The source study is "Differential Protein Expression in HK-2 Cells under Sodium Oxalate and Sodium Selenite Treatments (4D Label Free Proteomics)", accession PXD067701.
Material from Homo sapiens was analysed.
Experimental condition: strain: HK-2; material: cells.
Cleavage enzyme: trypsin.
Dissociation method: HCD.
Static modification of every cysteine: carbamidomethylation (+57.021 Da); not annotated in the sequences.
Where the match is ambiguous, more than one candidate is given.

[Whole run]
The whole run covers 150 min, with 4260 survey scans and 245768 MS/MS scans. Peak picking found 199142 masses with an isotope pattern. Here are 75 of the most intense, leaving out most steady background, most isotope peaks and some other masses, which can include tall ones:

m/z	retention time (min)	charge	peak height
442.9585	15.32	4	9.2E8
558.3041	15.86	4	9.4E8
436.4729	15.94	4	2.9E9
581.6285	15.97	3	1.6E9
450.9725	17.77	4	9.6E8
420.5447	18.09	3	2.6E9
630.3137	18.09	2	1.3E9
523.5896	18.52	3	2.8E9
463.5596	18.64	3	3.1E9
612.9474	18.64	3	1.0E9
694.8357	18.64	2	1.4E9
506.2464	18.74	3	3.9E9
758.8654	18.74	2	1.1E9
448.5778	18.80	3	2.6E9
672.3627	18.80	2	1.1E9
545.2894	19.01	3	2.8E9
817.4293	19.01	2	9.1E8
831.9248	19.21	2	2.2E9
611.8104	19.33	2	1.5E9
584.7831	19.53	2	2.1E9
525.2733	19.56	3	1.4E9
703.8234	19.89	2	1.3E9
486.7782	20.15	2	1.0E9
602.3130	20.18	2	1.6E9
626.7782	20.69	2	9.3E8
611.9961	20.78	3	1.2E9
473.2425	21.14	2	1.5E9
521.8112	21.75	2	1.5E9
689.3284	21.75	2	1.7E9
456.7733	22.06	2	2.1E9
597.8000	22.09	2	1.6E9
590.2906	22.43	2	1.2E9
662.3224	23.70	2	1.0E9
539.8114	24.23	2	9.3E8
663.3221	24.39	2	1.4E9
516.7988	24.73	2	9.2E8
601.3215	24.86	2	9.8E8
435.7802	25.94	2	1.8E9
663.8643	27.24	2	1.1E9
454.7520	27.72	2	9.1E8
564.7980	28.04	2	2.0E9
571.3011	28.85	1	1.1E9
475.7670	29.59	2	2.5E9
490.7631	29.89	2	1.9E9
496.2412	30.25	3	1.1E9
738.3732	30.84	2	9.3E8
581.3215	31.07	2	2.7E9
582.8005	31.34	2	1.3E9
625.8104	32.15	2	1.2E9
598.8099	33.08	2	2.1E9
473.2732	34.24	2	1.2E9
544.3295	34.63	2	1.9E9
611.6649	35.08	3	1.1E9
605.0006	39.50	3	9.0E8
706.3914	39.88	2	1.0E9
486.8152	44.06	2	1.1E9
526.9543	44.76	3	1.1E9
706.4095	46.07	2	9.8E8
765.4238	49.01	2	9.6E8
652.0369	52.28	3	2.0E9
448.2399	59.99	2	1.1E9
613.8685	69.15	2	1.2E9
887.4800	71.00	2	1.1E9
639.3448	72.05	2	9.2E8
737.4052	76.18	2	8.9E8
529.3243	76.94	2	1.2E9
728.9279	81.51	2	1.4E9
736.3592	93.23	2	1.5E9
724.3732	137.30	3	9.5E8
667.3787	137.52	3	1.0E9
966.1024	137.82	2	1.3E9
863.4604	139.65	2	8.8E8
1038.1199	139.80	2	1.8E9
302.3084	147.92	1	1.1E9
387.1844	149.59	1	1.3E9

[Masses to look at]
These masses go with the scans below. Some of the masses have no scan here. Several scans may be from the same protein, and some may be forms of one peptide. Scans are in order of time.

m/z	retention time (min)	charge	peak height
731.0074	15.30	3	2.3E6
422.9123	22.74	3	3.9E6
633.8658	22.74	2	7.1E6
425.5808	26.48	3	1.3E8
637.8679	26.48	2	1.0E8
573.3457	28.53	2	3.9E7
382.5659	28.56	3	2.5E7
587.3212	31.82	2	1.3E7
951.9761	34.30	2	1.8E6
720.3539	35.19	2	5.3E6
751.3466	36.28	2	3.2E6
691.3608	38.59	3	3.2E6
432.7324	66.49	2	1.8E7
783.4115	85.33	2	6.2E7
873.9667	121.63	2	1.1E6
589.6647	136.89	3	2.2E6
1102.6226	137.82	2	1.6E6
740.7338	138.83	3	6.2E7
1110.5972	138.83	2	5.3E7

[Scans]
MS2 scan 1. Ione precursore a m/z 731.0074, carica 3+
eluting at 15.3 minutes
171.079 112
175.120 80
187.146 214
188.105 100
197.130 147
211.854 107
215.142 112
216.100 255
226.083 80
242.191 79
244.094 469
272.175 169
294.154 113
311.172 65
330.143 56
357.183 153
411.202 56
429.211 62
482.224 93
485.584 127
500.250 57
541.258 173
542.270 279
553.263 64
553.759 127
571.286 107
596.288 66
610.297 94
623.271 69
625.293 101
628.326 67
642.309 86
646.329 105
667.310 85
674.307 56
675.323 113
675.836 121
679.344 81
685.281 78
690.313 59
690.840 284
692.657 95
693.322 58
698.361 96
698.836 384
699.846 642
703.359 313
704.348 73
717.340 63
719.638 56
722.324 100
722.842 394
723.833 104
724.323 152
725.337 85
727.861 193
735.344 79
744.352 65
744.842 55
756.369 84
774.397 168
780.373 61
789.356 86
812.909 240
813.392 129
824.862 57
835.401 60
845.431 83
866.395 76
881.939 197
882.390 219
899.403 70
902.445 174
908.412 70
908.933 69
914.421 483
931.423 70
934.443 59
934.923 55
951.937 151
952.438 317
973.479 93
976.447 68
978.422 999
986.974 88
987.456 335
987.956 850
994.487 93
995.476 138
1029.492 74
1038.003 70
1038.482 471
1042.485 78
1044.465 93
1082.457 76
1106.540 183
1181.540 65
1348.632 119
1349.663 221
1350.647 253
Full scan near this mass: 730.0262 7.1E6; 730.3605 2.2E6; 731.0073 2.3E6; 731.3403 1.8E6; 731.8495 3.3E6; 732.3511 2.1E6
Annotation:
- a2, 188.105
- b2, 216.100
- b3, 330.143
- b4-H2O, 411.202
- b4, 429.211
- y4, 541.258
- b6-H2O, 596.288
- y5, 642.309
- y12++, 723.833
- y13++, 789.356
- y14++, 824.862
- y7, 866.395
- b8, 882.390
- y16++, 931.423
- y9, 1082.457
- y10, 1181.540
Leading candidate: NTNVNAMHQVTDSHTPCHK [very likely]

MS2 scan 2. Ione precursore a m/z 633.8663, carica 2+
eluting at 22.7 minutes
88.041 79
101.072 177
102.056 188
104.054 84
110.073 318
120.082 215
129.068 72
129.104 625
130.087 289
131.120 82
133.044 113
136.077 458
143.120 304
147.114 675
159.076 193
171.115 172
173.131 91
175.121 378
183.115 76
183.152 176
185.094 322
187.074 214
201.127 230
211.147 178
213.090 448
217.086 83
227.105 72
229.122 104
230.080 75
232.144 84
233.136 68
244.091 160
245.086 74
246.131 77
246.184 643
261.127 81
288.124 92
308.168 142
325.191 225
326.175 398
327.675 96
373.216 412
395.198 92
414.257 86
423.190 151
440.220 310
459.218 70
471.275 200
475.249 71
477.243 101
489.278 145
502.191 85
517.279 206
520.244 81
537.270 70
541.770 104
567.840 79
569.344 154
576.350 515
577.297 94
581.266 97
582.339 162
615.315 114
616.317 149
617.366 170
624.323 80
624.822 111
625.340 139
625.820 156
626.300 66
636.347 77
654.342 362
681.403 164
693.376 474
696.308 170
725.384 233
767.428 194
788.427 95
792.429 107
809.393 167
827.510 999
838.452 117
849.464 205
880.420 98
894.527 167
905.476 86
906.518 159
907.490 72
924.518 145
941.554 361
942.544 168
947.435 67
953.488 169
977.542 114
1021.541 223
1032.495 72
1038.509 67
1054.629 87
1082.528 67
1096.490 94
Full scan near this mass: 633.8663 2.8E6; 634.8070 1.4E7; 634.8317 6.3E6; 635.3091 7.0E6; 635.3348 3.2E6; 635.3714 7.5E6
Annotation:
- a1, 88.041
- immonium Q, 101.072
- y1-H2O, 129.104
- y1-NH3, 130.087
- y1, 147.114
- a2, 185.094
- b2, 213.090
- y2, 246.184
- b3-H2O, 308.168
- PLN internal, 325.191
- b3, 326.175
- y7++, 414.257
- b4-NH3, 423.190
- b4, 440.220
- y8++, 471.275
- y4, 489.278
- b5-NH3, 520.244
- b5, 537.270
- y10-NH3++, 567.840
- y10++, 576.350
- y5, 617.366
- PIKQDV internal, 681.403
- y7, 827.510
- b8, 906.518
- y8-NH3, 924.518
- y8, 941.554
- b9, 1021.541
- y9, 1054.629
Leading candidate: DPLNPIKQDVK [near certain]
Likely also present: DAEDALHNLDR, charge 2, m/z 634.81; its peaks: y1 175.121, b2 187.074, y4 517.279, y5 654.342, y6 767.428, y8 953.488, y9 1082.528

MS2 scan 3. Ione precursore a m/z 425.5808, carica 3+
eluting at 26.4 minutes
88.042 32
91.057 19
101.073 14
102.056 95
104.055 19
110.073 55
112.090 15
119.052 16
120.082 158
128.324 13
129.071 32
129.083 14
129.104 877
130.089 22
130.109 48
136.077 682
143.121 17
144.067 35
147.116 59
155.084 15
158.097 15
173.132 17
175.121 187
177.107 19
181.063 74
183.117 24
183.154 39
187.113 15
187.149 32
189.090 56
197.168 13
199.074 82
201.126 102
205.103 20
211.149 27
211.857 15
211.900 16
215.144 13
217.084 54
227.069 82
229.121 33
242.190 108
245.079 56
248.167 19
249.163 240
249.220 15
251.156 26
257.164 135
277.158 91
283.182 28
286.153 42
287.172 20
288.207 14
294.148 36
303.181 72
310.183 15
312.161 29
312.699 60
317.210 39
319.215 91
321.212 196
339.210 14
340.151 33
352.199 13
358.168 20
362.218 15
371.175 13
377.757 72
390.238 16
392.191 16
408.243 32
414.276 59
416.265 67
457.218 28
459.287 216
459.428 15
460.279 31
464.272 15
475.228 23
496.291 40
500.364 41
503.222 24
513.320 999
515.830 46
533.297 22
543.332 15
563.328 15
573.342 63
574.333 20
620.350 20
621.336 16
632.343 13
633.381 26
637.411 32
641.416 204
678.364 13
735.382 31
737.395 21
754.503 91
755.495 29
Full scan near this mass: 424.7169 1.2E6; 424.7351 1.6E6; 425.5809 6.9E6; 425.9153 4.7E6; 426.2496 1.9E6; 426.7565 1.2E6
Annotation:
- immonium Q, 101.073
- a1, 102.056
- immonium R-NH3, 112.090
- immonium Y, 136.077
- y1-NH3, 158.097
- y1, 175.121
- DL-CO internal, 201.126
- PI internal, 211.149
- a2, 217.084
- b2-H2O, 227.069
- DL internal, 229.121
- LK internal, 242.190
- b2, 245.079
- LY-CO internal, 249.163
- y4++, 257.164
- LY internal, 277.158
- y2-NH3, 286.153
- y2, 303.181
- y5-NH3++, 312.699
- y5++, 321.212
- b3-H2O, 340.151
- b3, 358.168
- y6++, 377.757
- y3, 416.265
- y7++, 459.287
- y4-NH3, 496.291
- b4-H2O, 503.222
- y4, 513.320
- y8++, 515.830
- y9++, 573.342
- y5, 641.416
- y6, 754.503
Leading candidate: EDLYLKPIQR [near certain]

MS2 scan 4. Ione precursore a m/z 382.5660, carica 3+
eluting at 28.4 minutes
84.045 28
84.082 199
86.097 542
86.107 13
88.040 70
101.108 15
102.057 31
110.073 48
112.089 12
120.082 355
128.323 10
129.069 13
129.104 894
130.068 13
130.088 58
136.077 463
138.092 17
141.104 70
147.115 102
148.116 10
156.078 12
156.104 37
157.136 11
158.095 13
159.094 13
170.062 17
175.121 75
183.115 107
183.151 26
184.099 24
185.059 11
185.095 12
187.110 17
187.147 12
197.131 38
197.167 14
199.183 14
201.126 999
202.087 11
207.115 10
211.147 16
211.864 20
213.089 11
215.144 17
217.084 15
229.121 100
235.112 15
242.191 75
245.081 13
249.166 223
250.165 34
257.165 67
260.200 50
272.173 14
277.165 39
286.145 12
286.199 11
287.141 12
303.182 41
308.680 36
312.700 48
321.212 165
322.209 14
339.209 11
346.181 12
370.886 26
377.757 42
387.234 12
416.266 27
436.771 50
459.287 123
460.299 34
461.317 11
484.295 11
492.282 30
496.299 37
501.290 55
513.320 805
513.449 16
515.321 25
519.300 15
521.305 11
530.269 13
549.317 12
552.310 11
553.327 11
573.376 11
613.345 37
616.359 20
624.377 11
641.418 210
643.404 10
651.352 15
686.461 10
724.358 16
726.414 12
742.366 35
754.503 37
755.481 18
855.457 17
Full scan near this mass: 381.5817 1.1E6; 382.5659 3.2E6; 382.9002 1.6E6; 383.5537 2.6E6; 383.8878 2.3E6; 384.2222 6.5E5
Against scan 3, the neutral mass is about 129.04 Da lighter. The peaks in common include scan 3's y3, y4, y4++, y5, y5++, y6, y6++ and y7++. Moved by the same mass: scan 3's b3 to 229.121 (b2 here).
Annotation:
- immonium Q-NH3, 84.045
- immonium K-NH3, 84.082
- immonium L/I, 86.097
- a1, 88.040
- immonium K, 101.108
- immonium R-NH3, 112.089
- immonium Y, 136.077
- y1-NH3, 158.095
- y1, 175.121
- PI-CO internal, 183.151
- a2, 201.126
- PI internal, 211.147
- b2, 229.121
- LK internal, 242.191
- y4++, 257.165
- y2, 303.182
- y5-NH3++, 312.700
- y5++, 321.212
- PIQ internal, 339.209
- y6++, 377.757
- y3, 416.266
- y7++, 459.287
- y4-NH3, 496.299
- y4, 513.320
- y5, 641.418
- y6, 754.503
Leading candidate: DLYLKPIQR [near certain]

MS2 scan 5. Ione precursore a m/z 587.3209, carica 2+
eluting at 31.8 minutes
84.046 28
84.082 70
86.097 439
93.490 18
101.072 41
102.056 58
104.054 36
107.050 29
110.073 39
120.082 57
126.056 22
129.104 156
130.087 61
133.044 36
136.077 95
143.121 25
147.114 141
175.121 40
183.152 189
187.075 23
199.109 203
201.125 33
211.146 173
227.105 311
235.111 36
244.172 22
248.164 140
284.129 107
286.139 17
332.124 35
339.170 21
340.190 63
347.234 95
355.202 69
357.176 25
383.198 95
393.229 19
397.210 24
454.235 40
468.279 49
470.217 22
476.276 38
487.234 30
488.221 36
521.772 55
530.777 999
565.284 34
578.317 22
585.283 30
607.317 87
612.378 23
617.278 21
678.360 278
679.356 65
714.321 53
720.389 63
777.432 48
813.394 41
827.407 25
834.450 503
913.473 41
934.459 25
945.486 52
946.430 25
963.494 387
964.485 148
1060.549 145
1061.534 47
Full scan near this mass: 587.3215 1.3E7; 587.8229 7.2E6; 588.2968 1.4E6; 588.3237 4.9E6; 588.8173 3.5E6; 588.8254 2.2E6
Annotation:
- immonium E-H2O, 84.046
- immonium K-NH3, 84.082
- immonium L/I, 86.097
- immonium E, 102.056
- immonium M, 104.054
- y1-H2O, 129.104
- y1-NH3, 130.087
- y1, 147.114
- a2, 183.152
- EG internal, 187.075
- PE-CO internal, 199.109
- VT internal, 201.125
- b2, 211.146
- PE internal, 227.105
- y2, 248.164
- PEG internal, 284.129
- b3, 340.190
- y3, 347.234
- PEGV internal, 383.198
- b4, 397.210
- PEGVA internal, 454.235
- y4, 476.276
- y10-H2O++, 521.772
- y10++, 530.777
- precursor-H2O++, 578.317
- y5, 607.317
- y6, 678.360
- y7, 777.432
- b8, 827.407
- y8, 834.450
- y9-H2O, 945.486
- y9, 963.494
- y10, 1060.549
Leading candidate: LPEGVAMEVTK [near certain]

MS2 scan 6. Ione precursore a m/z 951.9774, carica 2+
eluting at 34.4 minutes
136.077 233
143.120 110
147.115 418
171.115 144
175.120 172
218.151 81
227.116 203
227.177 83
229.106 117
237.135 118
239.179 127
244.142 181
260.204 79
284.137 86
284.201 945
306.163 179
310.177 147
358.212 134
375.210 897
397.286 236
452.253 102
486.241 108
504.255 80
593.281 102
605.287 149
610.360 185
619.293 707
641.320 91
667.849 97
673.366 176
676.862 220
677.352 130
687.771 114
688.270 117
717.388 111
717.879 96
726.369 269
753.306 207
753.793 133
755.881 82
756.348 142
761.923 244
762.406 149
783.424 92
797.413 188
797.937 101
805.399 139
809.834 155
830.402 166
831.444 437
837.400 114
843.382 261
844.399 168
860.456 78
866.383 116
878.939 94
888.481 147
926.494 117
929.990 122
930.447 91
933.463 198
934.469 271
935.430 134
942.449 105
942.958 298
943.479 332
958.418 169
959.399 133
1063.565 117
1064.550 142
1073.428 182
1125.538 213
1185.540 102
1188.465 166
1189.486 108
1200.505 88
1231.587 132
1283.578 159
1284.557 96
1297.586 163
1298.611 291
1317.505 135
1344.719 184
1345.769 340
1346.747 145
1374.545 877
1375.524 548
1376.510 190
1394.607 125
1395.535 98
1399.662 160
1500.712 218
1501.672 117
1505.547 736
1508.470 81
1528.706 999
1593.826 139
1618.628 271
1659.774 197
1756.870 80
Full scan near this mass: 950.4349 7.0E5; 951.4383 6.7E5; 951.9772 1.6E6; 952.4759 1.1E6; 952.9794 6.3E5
Annotation:
- y1, 147.115
- b2-NH3, 227.116
- b2, 244.142
- y3, 375.210
- y4-H2O, 486.241
- y4, 504.255
- b10++, 593.281
- y5, 605.287
- b13-NH3++, 756.348
- y7, 805.399
- y14++, 830.402
- y8-H2O, 934.469
- precursor-H2O++, 942.958
- b10, 1185.540
- b11, 1298.611
- b12, 1399.662
- a13, 1500.712
- b13, 1528.706
- y14, 1659.774
Leading candidate: SRPPCQPQFSLTEPMK [toss-up]

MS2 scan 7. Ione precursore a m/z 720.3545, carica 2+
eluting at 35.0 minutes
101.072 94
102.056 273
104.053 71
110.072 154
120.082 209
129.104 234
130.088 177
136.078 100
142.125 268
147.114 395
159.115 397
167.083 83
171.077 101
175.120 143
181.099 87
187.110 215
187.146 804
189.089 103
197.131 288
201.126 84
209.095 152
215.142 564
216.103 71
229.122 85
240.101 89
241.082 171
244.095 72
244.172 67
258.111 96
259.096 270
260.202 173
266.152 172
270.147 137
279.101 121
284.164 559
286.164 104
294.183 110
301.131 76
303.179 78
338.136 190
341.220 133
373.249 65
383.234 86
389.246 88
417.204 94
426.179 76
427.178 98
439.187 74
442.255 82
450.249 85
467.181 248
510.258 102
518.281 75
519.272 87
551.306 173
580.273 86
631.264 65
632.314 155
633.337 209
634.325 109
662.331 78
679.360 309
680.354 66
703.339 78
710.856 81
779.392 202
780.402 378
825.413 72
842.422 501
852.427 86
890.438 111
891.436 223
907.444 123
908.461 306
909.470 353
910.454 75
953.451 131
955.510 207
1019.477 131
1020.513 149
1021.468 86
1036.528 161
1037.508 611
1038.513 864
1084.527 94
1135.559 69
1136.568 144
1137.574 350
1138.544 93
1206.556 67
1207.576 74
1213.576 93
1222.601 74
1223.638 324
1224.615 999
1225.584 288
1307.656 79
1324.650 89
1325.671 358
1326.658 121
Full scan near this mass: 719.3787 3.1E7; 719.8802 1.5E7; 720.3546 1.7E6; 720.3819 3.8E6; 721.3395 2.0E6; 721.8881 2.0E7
Annotation:
- immonium Q, 101.072
- a1, 102.056
- immonium F, 120.082
- immonium Y, 136.078
- y1, 175.120
- b2-H2O, 209.095
- y2, 303.179
- b3-H2O, 338.136
- y3, 450.249
- b4-H2O, 467.181
- y4, 551.306
- b5-H2O, 580.273
- y5-NH3, 662.331
- y5, 679.360
- y6, 842.422
- y7, 955.510
- y8, 1084.527
- y9, 1213.576
Leading candidate: EPEELYQTFQR [very likely]

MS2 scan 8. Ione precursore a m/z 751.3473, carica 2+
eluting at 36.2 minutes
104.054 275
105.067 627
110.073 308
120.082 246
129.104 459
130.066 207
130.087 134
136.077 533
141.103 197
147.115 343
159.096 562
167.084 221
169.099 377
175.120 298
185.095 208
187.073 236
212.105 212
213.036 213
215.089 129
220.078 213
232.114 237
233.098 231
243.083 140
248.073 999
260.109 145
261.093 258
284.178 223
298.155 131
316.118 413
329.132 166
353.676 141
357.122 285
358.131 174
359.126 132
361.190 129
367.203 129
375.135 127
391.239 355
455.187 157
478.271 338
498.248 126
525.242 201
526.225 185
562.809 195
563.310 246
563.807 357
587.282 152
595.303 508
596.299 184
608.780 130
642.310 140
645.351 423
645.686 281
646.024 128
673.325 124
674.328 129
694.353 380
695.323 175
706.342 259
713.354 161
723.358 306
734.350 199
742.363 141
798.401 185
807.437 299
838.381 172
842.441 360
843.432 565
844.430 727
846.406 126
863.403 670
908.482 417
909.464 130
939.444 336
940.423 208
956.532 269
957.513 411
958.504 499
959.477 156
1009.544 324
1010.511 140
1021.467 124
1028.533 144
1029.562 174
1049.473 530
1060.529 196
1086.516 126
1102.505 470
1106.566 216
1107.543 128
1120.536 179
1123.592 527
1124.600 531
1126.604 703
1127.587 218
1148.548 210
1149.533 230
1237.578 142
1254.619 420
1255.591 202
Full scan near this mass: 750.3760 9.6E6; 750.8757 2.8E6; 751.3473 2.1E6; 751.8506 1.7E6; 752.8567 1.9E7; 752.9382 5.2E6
Annotation:
- immonium M, 104.054
- immonium F, 120.082
- y1-H2O, 129.104
- y1-NH3, 130.087
- y1, 147.115
- a2, 220.078
- b2, 248.073
- y3, 391.239
- y4, 478.271
- y6, 694.353
- y7, 807.437
- y8, 908.482
- y11, 1254.619
Leading candidate: SCMNTTLSESPFK [near certain]

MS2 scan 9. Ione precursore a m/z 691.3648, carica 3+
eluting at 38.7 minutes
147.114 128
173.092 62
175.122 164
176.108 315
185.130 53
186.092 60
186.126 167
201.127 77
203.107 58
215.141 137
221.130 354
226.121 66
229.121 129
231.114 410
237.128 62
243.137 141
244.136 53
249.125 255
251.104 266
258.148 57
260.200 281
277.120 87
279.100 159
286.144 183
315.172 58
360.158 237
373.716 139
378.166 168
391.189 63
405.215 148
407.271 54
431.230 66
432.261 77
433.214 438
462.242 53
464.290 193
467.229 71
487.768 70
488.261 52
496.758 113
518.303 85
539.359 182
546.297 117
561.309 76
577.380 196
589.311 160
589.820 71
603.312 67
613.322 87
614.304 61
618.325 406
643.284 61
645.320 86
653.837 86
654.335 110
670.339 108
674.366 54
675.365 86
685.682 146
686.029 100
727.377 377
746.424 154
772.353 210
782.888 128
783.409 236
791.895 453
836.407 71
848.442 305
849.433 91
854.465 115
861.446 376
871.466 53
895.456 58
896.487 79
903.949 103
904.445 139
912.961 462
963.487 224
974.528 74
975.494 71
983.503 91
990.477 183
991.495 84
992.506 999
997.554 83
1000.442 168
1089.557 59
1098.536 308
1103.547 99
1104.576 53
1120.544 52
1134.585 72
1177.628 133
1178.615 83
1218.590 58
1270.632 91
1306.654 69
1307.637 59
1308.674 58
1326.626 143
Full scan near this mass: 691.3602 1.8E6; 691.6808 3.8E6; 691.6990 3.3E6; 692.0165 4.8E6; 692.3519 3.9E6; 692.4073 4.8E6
Annotation:
- y1, 175.122
- VSA internal, 258.148
- DGL internal, 286.144
- y3-H2O, 315.172
- FPD internal, 360.158
- y7++, 373.716
- y8++, 431.230
- y4, 432.261
- y9++, 487.768
- y5, 561.309
- b5, 613.322
- y6, 618.325
- y12++, 645.320
- b6, 670.339
- precursor-NH3+++, 685.682
- y7, 746.424
- b7, 783.409
- y16++, 836.407
- b8, 854.465
- y8, 861.446
- y9, 974.528
- b9, 983.503
- y10, 1089.557
- b10, 1098.536
- y11, 1218.590
- b12, 1326.626
Leading candidate: RPFPDGLAEDIDKGEVSAR [near certain]

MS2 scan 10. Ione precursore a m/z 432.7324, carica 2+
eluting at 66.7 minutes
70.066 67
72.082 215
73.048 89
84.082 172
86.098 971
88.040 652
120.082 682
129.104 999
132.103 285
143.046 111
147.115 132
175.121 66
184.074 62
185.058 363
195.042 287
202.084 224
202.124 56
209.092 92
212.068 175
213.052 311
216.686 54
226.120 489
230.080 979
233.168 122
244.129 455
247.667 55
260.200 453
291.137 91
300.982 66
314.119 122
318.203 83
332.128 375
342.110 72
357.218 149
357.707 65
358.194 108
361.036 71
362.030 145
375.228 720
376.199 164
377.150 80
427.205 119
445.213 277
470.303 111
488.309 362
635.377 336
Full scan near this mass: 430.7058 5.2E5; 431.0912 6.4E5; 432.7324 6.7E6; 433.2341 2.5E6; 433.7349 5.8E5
Annotation:
- immonium K-NH3, 84.082
- immonium L/I, 86.098
- a1, 88.040
- immonium F, 120.082
- y1, 132.103
- a2, 202.084
- b2-H2O, 212.068
- b2-NH3, 213.052
- b2, 230.080
- y2, 260.200
- y3-H2O, 357.218
- y3, 375.228
- b3, 377.150
- y4-H2O, 470.303
- y4, 488.309
- y5, 635.377
Leading candidate: DNFLDKL [near certain]

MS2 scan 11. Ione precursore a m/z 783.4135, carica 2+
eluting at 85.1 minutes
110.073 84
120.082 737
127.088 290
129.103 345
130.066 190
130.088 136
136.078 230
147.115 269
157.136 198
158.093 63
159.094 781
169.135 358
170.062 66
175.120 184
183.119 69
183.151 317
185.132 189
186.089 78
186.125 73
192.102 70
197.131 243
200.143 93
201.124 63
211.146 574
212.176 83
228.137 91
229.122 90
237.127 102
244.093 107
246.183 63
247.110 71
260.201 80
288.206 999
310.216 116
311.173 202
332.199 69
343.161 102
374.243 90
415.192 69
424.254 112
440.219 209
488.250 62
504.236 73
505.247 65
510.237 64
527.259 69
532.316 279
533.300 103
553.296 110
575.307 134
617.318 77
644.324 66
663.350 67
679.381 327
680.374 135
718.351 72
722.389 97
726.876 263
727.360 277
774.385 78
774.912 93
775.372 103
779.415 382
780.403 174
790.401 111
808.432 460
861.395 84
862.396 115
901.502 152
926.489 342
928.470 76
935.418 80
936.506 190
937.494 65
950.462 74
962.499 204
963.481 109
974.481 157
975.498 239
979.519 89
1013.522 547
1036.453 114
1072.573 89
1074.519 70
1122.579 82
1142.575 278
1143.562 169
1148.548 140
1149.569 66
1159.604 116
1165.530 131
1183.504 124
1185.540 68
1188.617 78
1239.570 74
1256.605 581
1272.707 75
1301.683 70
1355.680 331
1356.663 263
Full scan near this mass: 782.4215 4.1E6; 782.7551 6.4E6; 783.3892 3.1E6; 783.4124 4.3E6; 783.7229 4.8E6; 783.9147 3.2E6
Annotation:
- immonium F, 120.082
- y1-NH3, 158.093
- y1, 175.120
- a2, 183.151
- b2, 211.146
- y2, 288.206
- b3, 310.216
- PVN internal, 311.173
- b4, 424.254
- PVNE internal, 440.219
- b5, 553.296
- y5, 575.307
- y13-NH3++, 718.351
- y6, 722.389
- y13++, 726.876
- precursor-NH3++, 774.912
- y7, 779.415
- y8, 926.489
- b9-NH3, 974.481
- y9, 1013.522
- b10-H2O, 1074.519
- y10, 1142.575
- y11-NH3, 1239.570
- y11, 1256.605
- y12, 1355.680
Leading candidate: LPVNESFGFTADLR [near certain]

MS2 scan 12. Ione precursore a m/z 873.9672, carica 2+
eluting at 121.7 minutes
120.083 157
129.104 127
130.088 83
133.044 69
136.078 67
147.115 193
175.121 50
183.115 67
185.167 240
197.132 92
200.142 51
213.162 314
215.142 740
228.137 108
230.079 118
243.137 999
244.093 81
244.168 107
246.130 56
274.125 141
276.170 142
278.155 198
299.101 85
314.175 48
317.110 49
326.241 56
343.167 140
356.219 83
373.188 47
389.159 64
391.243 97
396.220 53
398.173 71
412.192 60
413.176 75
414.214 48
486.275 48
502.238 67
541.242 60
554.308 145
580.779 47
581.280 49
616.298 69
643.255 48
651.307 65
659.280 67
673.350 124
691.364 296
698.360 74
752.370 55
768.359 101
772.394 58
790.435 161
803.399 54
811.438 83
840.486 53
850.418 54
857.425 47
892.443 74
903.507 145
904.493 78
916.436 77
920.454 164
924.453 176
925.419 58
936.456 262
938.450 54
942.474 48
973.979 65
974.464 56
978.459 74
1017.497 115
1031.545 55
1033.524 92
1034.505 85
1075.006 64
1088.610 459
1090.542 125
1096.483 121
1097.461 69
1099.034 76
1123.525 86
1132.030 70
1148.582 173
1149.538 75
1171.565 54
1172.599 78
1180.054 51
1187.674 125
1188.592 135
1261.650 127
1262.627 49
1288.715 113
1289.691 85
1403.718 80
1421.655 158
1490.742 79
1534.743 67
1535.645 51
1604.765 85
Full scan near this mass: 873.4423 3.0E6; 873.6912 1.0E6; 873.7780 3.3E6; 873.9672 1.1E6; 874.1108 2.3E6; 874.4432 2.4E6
Annotation:
- y1-H2O, 129.104
- y1-NH3, 130.088
- immonium C(cam), 133.044
- y1, 147.115
- a2, 185.167
- b2, 213.162
- y2, 244.168
- b3, 326.241
- b4, 486.275
- y8, 920.454
- y9, 1033.524
- y10, 1148.582
- b10, 1172.599
- y11, 1261.650
- y12, 1421.655
- y13, 1534.743
Leading candidate: VIICLDLSEEMSLPK [near certain]

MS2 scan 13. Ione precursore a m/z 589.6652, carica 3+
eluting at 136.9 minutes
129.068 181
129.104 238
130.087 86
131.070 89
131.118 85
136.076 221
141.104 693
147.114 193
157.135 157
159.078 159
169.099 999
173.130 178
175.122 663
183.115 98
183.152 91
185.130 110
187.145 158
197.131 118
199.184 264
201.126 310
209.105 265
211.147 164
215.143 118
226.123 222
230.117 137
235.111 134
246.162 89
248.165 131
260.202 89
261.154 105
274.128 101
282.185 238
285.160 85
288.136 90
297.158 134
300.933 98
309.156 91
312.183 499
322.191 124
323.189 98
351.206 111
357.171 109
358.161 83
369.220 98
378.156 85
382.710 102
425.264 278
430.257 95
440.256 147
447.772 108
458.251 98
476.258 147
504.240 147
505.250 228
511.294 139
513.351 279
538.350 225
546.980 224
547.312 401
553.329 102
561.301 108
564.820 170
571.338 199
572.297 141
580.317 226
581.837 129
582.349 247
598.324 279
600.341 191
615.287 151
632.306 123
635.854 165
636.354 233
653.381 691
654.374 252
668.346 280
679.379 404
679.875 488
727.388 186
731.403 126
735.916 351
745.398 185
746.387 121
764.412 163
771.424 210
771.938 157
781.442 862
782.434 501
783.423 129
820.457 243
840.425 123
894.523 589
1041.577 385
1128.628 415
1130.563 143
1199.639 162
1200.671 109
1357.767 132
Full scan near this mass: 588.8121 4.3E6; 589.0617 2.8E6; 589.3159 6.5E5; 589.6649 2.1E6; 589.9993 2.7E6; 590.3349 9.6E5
Annotation:
- b2, 129.068
- y1, 175.122
- b3, 226.123
- SAA internal, 230.117
- PAI internal, 282.185
- b4, 297.158
- y2, 312.183
- PAIS internal, 369.220
- y6-NH3++, 382.710
- y3, 425.264
- PAISA internal, 440.256
- y7++, 447.772
- SFLQ internal, 476.258
- PAISAA internal, 511.294
- y4, 538.350
- y15+++, 546.980
- y15+++ isotope, 547.312
- y9++, 564.820
- y10++, 600.341
- y11++, 635.854
- y5-NH3, 636.354
- y5, 653.381
- y12++, 679.379
- y12++ isotope, 679.875
- y13-NH3++, 727.388
- y13++, 735.916
- y6-NH3, 764.412
- y14++, 771.424
- y6, 781.442
- y7, 894.523
- y8, 1041.577
- y9, 1128.628
- y10, 1199.639
Leading candidate: GAPAISAASFLQDLIHR [near certain]

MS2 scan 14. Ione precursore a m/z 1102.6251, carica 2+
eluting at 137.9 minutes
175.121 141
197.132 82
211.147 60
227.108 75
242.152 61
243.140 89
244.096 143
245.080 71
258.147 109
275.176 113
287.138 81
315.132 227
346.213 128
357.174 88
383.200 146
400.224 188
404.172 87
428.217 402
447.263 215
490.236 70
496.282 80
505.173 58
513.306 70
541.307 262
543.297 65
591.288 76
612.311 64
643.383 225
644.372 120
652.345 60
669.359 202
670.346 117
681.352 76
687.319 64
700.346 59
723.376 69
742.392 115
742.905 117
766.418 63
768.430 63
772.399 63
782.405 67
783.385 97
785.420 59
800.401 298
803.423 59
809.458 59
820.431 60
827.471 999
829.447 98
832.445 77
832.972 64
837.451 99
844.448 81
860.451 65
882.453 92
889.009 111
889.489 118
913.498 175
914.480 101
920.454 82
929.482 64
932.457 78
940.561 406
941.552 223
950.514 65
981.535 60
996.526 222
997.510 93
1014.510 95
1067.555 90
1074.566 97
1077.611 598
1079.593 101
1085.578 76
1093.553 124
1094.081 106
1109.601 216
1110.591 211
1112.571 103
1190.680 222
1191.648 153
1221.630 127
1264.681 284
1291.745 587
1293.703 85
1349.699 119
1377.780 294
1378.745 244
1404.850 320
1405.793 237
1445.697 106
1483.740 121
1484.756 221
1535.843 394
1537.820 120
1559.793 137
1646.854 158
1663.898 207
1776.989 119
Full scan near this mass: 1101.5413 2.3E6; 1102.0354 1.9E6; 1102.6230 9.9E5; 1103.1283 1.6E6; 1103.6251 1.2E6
Annotation:
- LP internal, 211.147
- LQ internal, 242.152
- b3, 244.096
- y2-NH3, 258.147
- y2, 275.176
- a4, 287.138
- b4, 315.132
- y3, 346.213
- a5, 400.224
- b5, 428.217
- y4, 447.263
- a6, 513.306
- b6, 541.307
- y6, 643.383
- b7-NH3, 652.345
- b7, 669.359
- y14++, 768.430
- b8-H2O, 782.405
- b8-NH3, 783.385
- b8, 800.401
- y8-H2O, 809.458
- y8, 827.471
- y16++, 889.009
- b9, 913.498
- y9, 940.561
- b10-H2O, 996.526
- b10-NH3, 997.510
- b10, 1014.510
- y10, 1077.611
- precursor-NH3++, 1094.081
- b11-H2O, 1109.601
- b11-NH3, 1110.591
- y11, 1190.680
- b12, 1264.681
- y12, 1291.745
- b13, 1377.780
- y13, 1404.850
- y14, 1535.843
- y15, 1663.898
- y16, 1776.989
Leading candidate: AGDALLQMITIHLPSPVTAQK [near certain]

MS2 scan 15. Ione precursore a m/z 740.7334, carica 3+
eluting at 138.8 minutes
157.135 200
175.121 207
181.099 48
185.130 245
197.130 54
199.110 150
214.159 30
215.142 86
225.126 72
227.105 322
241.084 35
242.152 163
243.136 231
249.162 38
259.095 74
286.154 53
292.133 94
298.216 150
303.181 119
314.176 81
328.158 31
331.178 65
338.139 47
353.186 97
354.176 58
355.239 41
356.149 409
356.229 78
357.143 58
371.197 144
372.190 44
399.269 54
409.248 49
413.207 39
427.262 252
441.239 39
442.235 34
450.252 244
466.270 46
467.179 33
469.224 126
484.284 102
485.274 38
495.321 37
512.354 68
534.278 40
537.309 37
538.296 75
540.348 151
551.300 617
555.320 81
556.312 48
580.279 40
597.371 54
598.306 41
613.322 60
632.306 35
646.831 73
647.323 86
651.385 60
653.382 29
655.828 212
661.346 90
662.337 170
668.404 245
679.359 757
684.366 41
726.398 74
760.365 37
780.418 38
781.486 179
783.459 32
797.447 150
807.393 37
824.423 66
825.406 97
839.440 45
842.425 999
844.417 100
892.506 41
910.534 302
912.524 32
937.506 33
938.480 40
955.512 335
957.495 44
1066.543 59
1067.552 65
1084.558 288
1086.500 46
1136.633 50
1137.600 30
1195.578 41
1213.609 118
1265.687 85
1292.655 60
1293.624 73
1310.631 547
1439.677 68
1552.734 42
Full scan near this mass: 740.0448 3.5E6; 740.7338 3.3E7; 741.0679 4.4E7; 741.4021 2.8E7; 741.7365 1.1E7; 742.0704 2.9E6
Against scan 7, this peptide measures about 780.48 Da heavier. Recurring here: scan 7's y1, y2, y3, y4, y5, y6 and y7.
Annotation:
- a2, 157.135
- y1, 175.121
- b2, 185.130
- EP-CO internal, 199.110
- LQ-CO internal, 214.159
- LE-CO internal, 215.142
- LE-H2O internal, 225.126
- EP internal, 227.105
- EE-H2O internal, 241.084
- LQ internal, 242.152
- LE internal, 243.136
- EE internal, 259.095
- y2-NH3, 286.154
- YQ internal, 292.133
- b3, 298.216
- y2, 303.181
- y5-H2O++, 331.178
- EPE-H2O internal, 338.139
- ELQ-H2O internal, 353.186
- LQL internal, 355.239
- EPE internal, 356.149
- ELQ internal, 371.197
- b4-H2O, 409.248
- y6-NH3++, 413.207
- b4, 427.262
- y3, 450.252
- LELQ internal, 484.284
- a5, 512.354
- y4-NH3, 534.278
- b5, 540.348
- y4, 551.300
- y9-H2O++, 598.306
- y10-H2O++, 646.831
- y10-NH3++, 647.323
- b6-NH3, 651.385
- y10++, 655.828
- y5-H2O, 661.346
- y5-NH3, 662.337
- b6, 668.404
- y5, 679.359
- b7, 781.486
- y6-H2O, 824.423
- y6-NH3, 825.406
- y6, 842.425
- b8, 910.534
- y7-H2O, 937.506
- y7-NH3, 938.480
- y7, 955.512
- y8-H2O, 1066.543
- y8-H2O isotope, 1067.552
- y8, 1084.558
- b10, 1136.633
- y9-H2O, 1195.578
- y9, 1213.609
- b11, 1265.687
- y10-H2O, 1292.655
- y10-NH3, 1293.624
- y11, 1439.677
Leading candidate: ALLELQLEPEELYQTFQR [near certain]

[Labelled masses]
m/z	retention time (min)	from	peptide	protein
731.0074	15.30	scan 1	NTNVNAMHQVTDSHTPCHK	URI1
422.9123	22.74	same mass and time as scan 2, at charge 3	DPLNPIKQDVK	PPA1
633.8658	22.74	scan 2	DPLNPIKQDVK	PPA1
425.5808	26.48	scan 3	EDLYLKPIQR	EEF2
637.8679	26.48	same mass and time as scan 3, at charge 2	EDLYLKPIQR	EEF2
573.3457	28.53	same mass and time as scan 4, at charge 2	DLYLKPIQR	EEF2
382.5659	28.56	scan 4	DLYLKPIQR	EEF2
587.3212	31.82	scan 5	LPEGVAMEVTK	MRPS10
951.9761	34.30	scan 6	SRPPCQPQFSLTEPMK (uncertain)	BABAM1, if the peptide is right
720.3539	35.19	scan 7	EPEELYQTFQR	EEF2
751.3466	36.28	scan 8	SCMNTTLSESPFK	PPA1
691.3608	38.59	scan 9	RPFPDGLAEDIDKGEVSAR	EEF2
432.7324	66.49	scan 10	DNFLDKL	EEF2
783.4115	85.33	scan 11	LPVNESFGFTADLR	EEF2
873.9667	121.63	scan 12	VIICLDLSEEMSLPK	BABAM1
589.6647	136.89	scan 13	GAPAISAASFLQDLIHR	SLC39A14
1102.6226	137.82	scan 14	AGDALLQMITIHLPSPVTAQK	EEF2
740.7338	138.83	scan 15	ALLELQLEPEELYQTFQR	EEF2
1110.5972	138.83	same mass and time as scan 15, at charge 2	ALLELQLEPEELYQTFQR	EEF2

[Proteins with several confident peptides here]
- Scans 2 and 8: 2 peptides of Inorganic pyrophosphatase (PPA1, Q15181). These scans cover residues 64-74 and 241-253 of its 289 residues.
- Scans 3, 4, 7, 9, 10, 11, 14 and 15: 8 peptides of Elongation factor 2 (EEF2, P13639). These scans cover residues 163-180, 346-366, 440-449, 607-625, 788-801 and 852-858 of its 858 residues.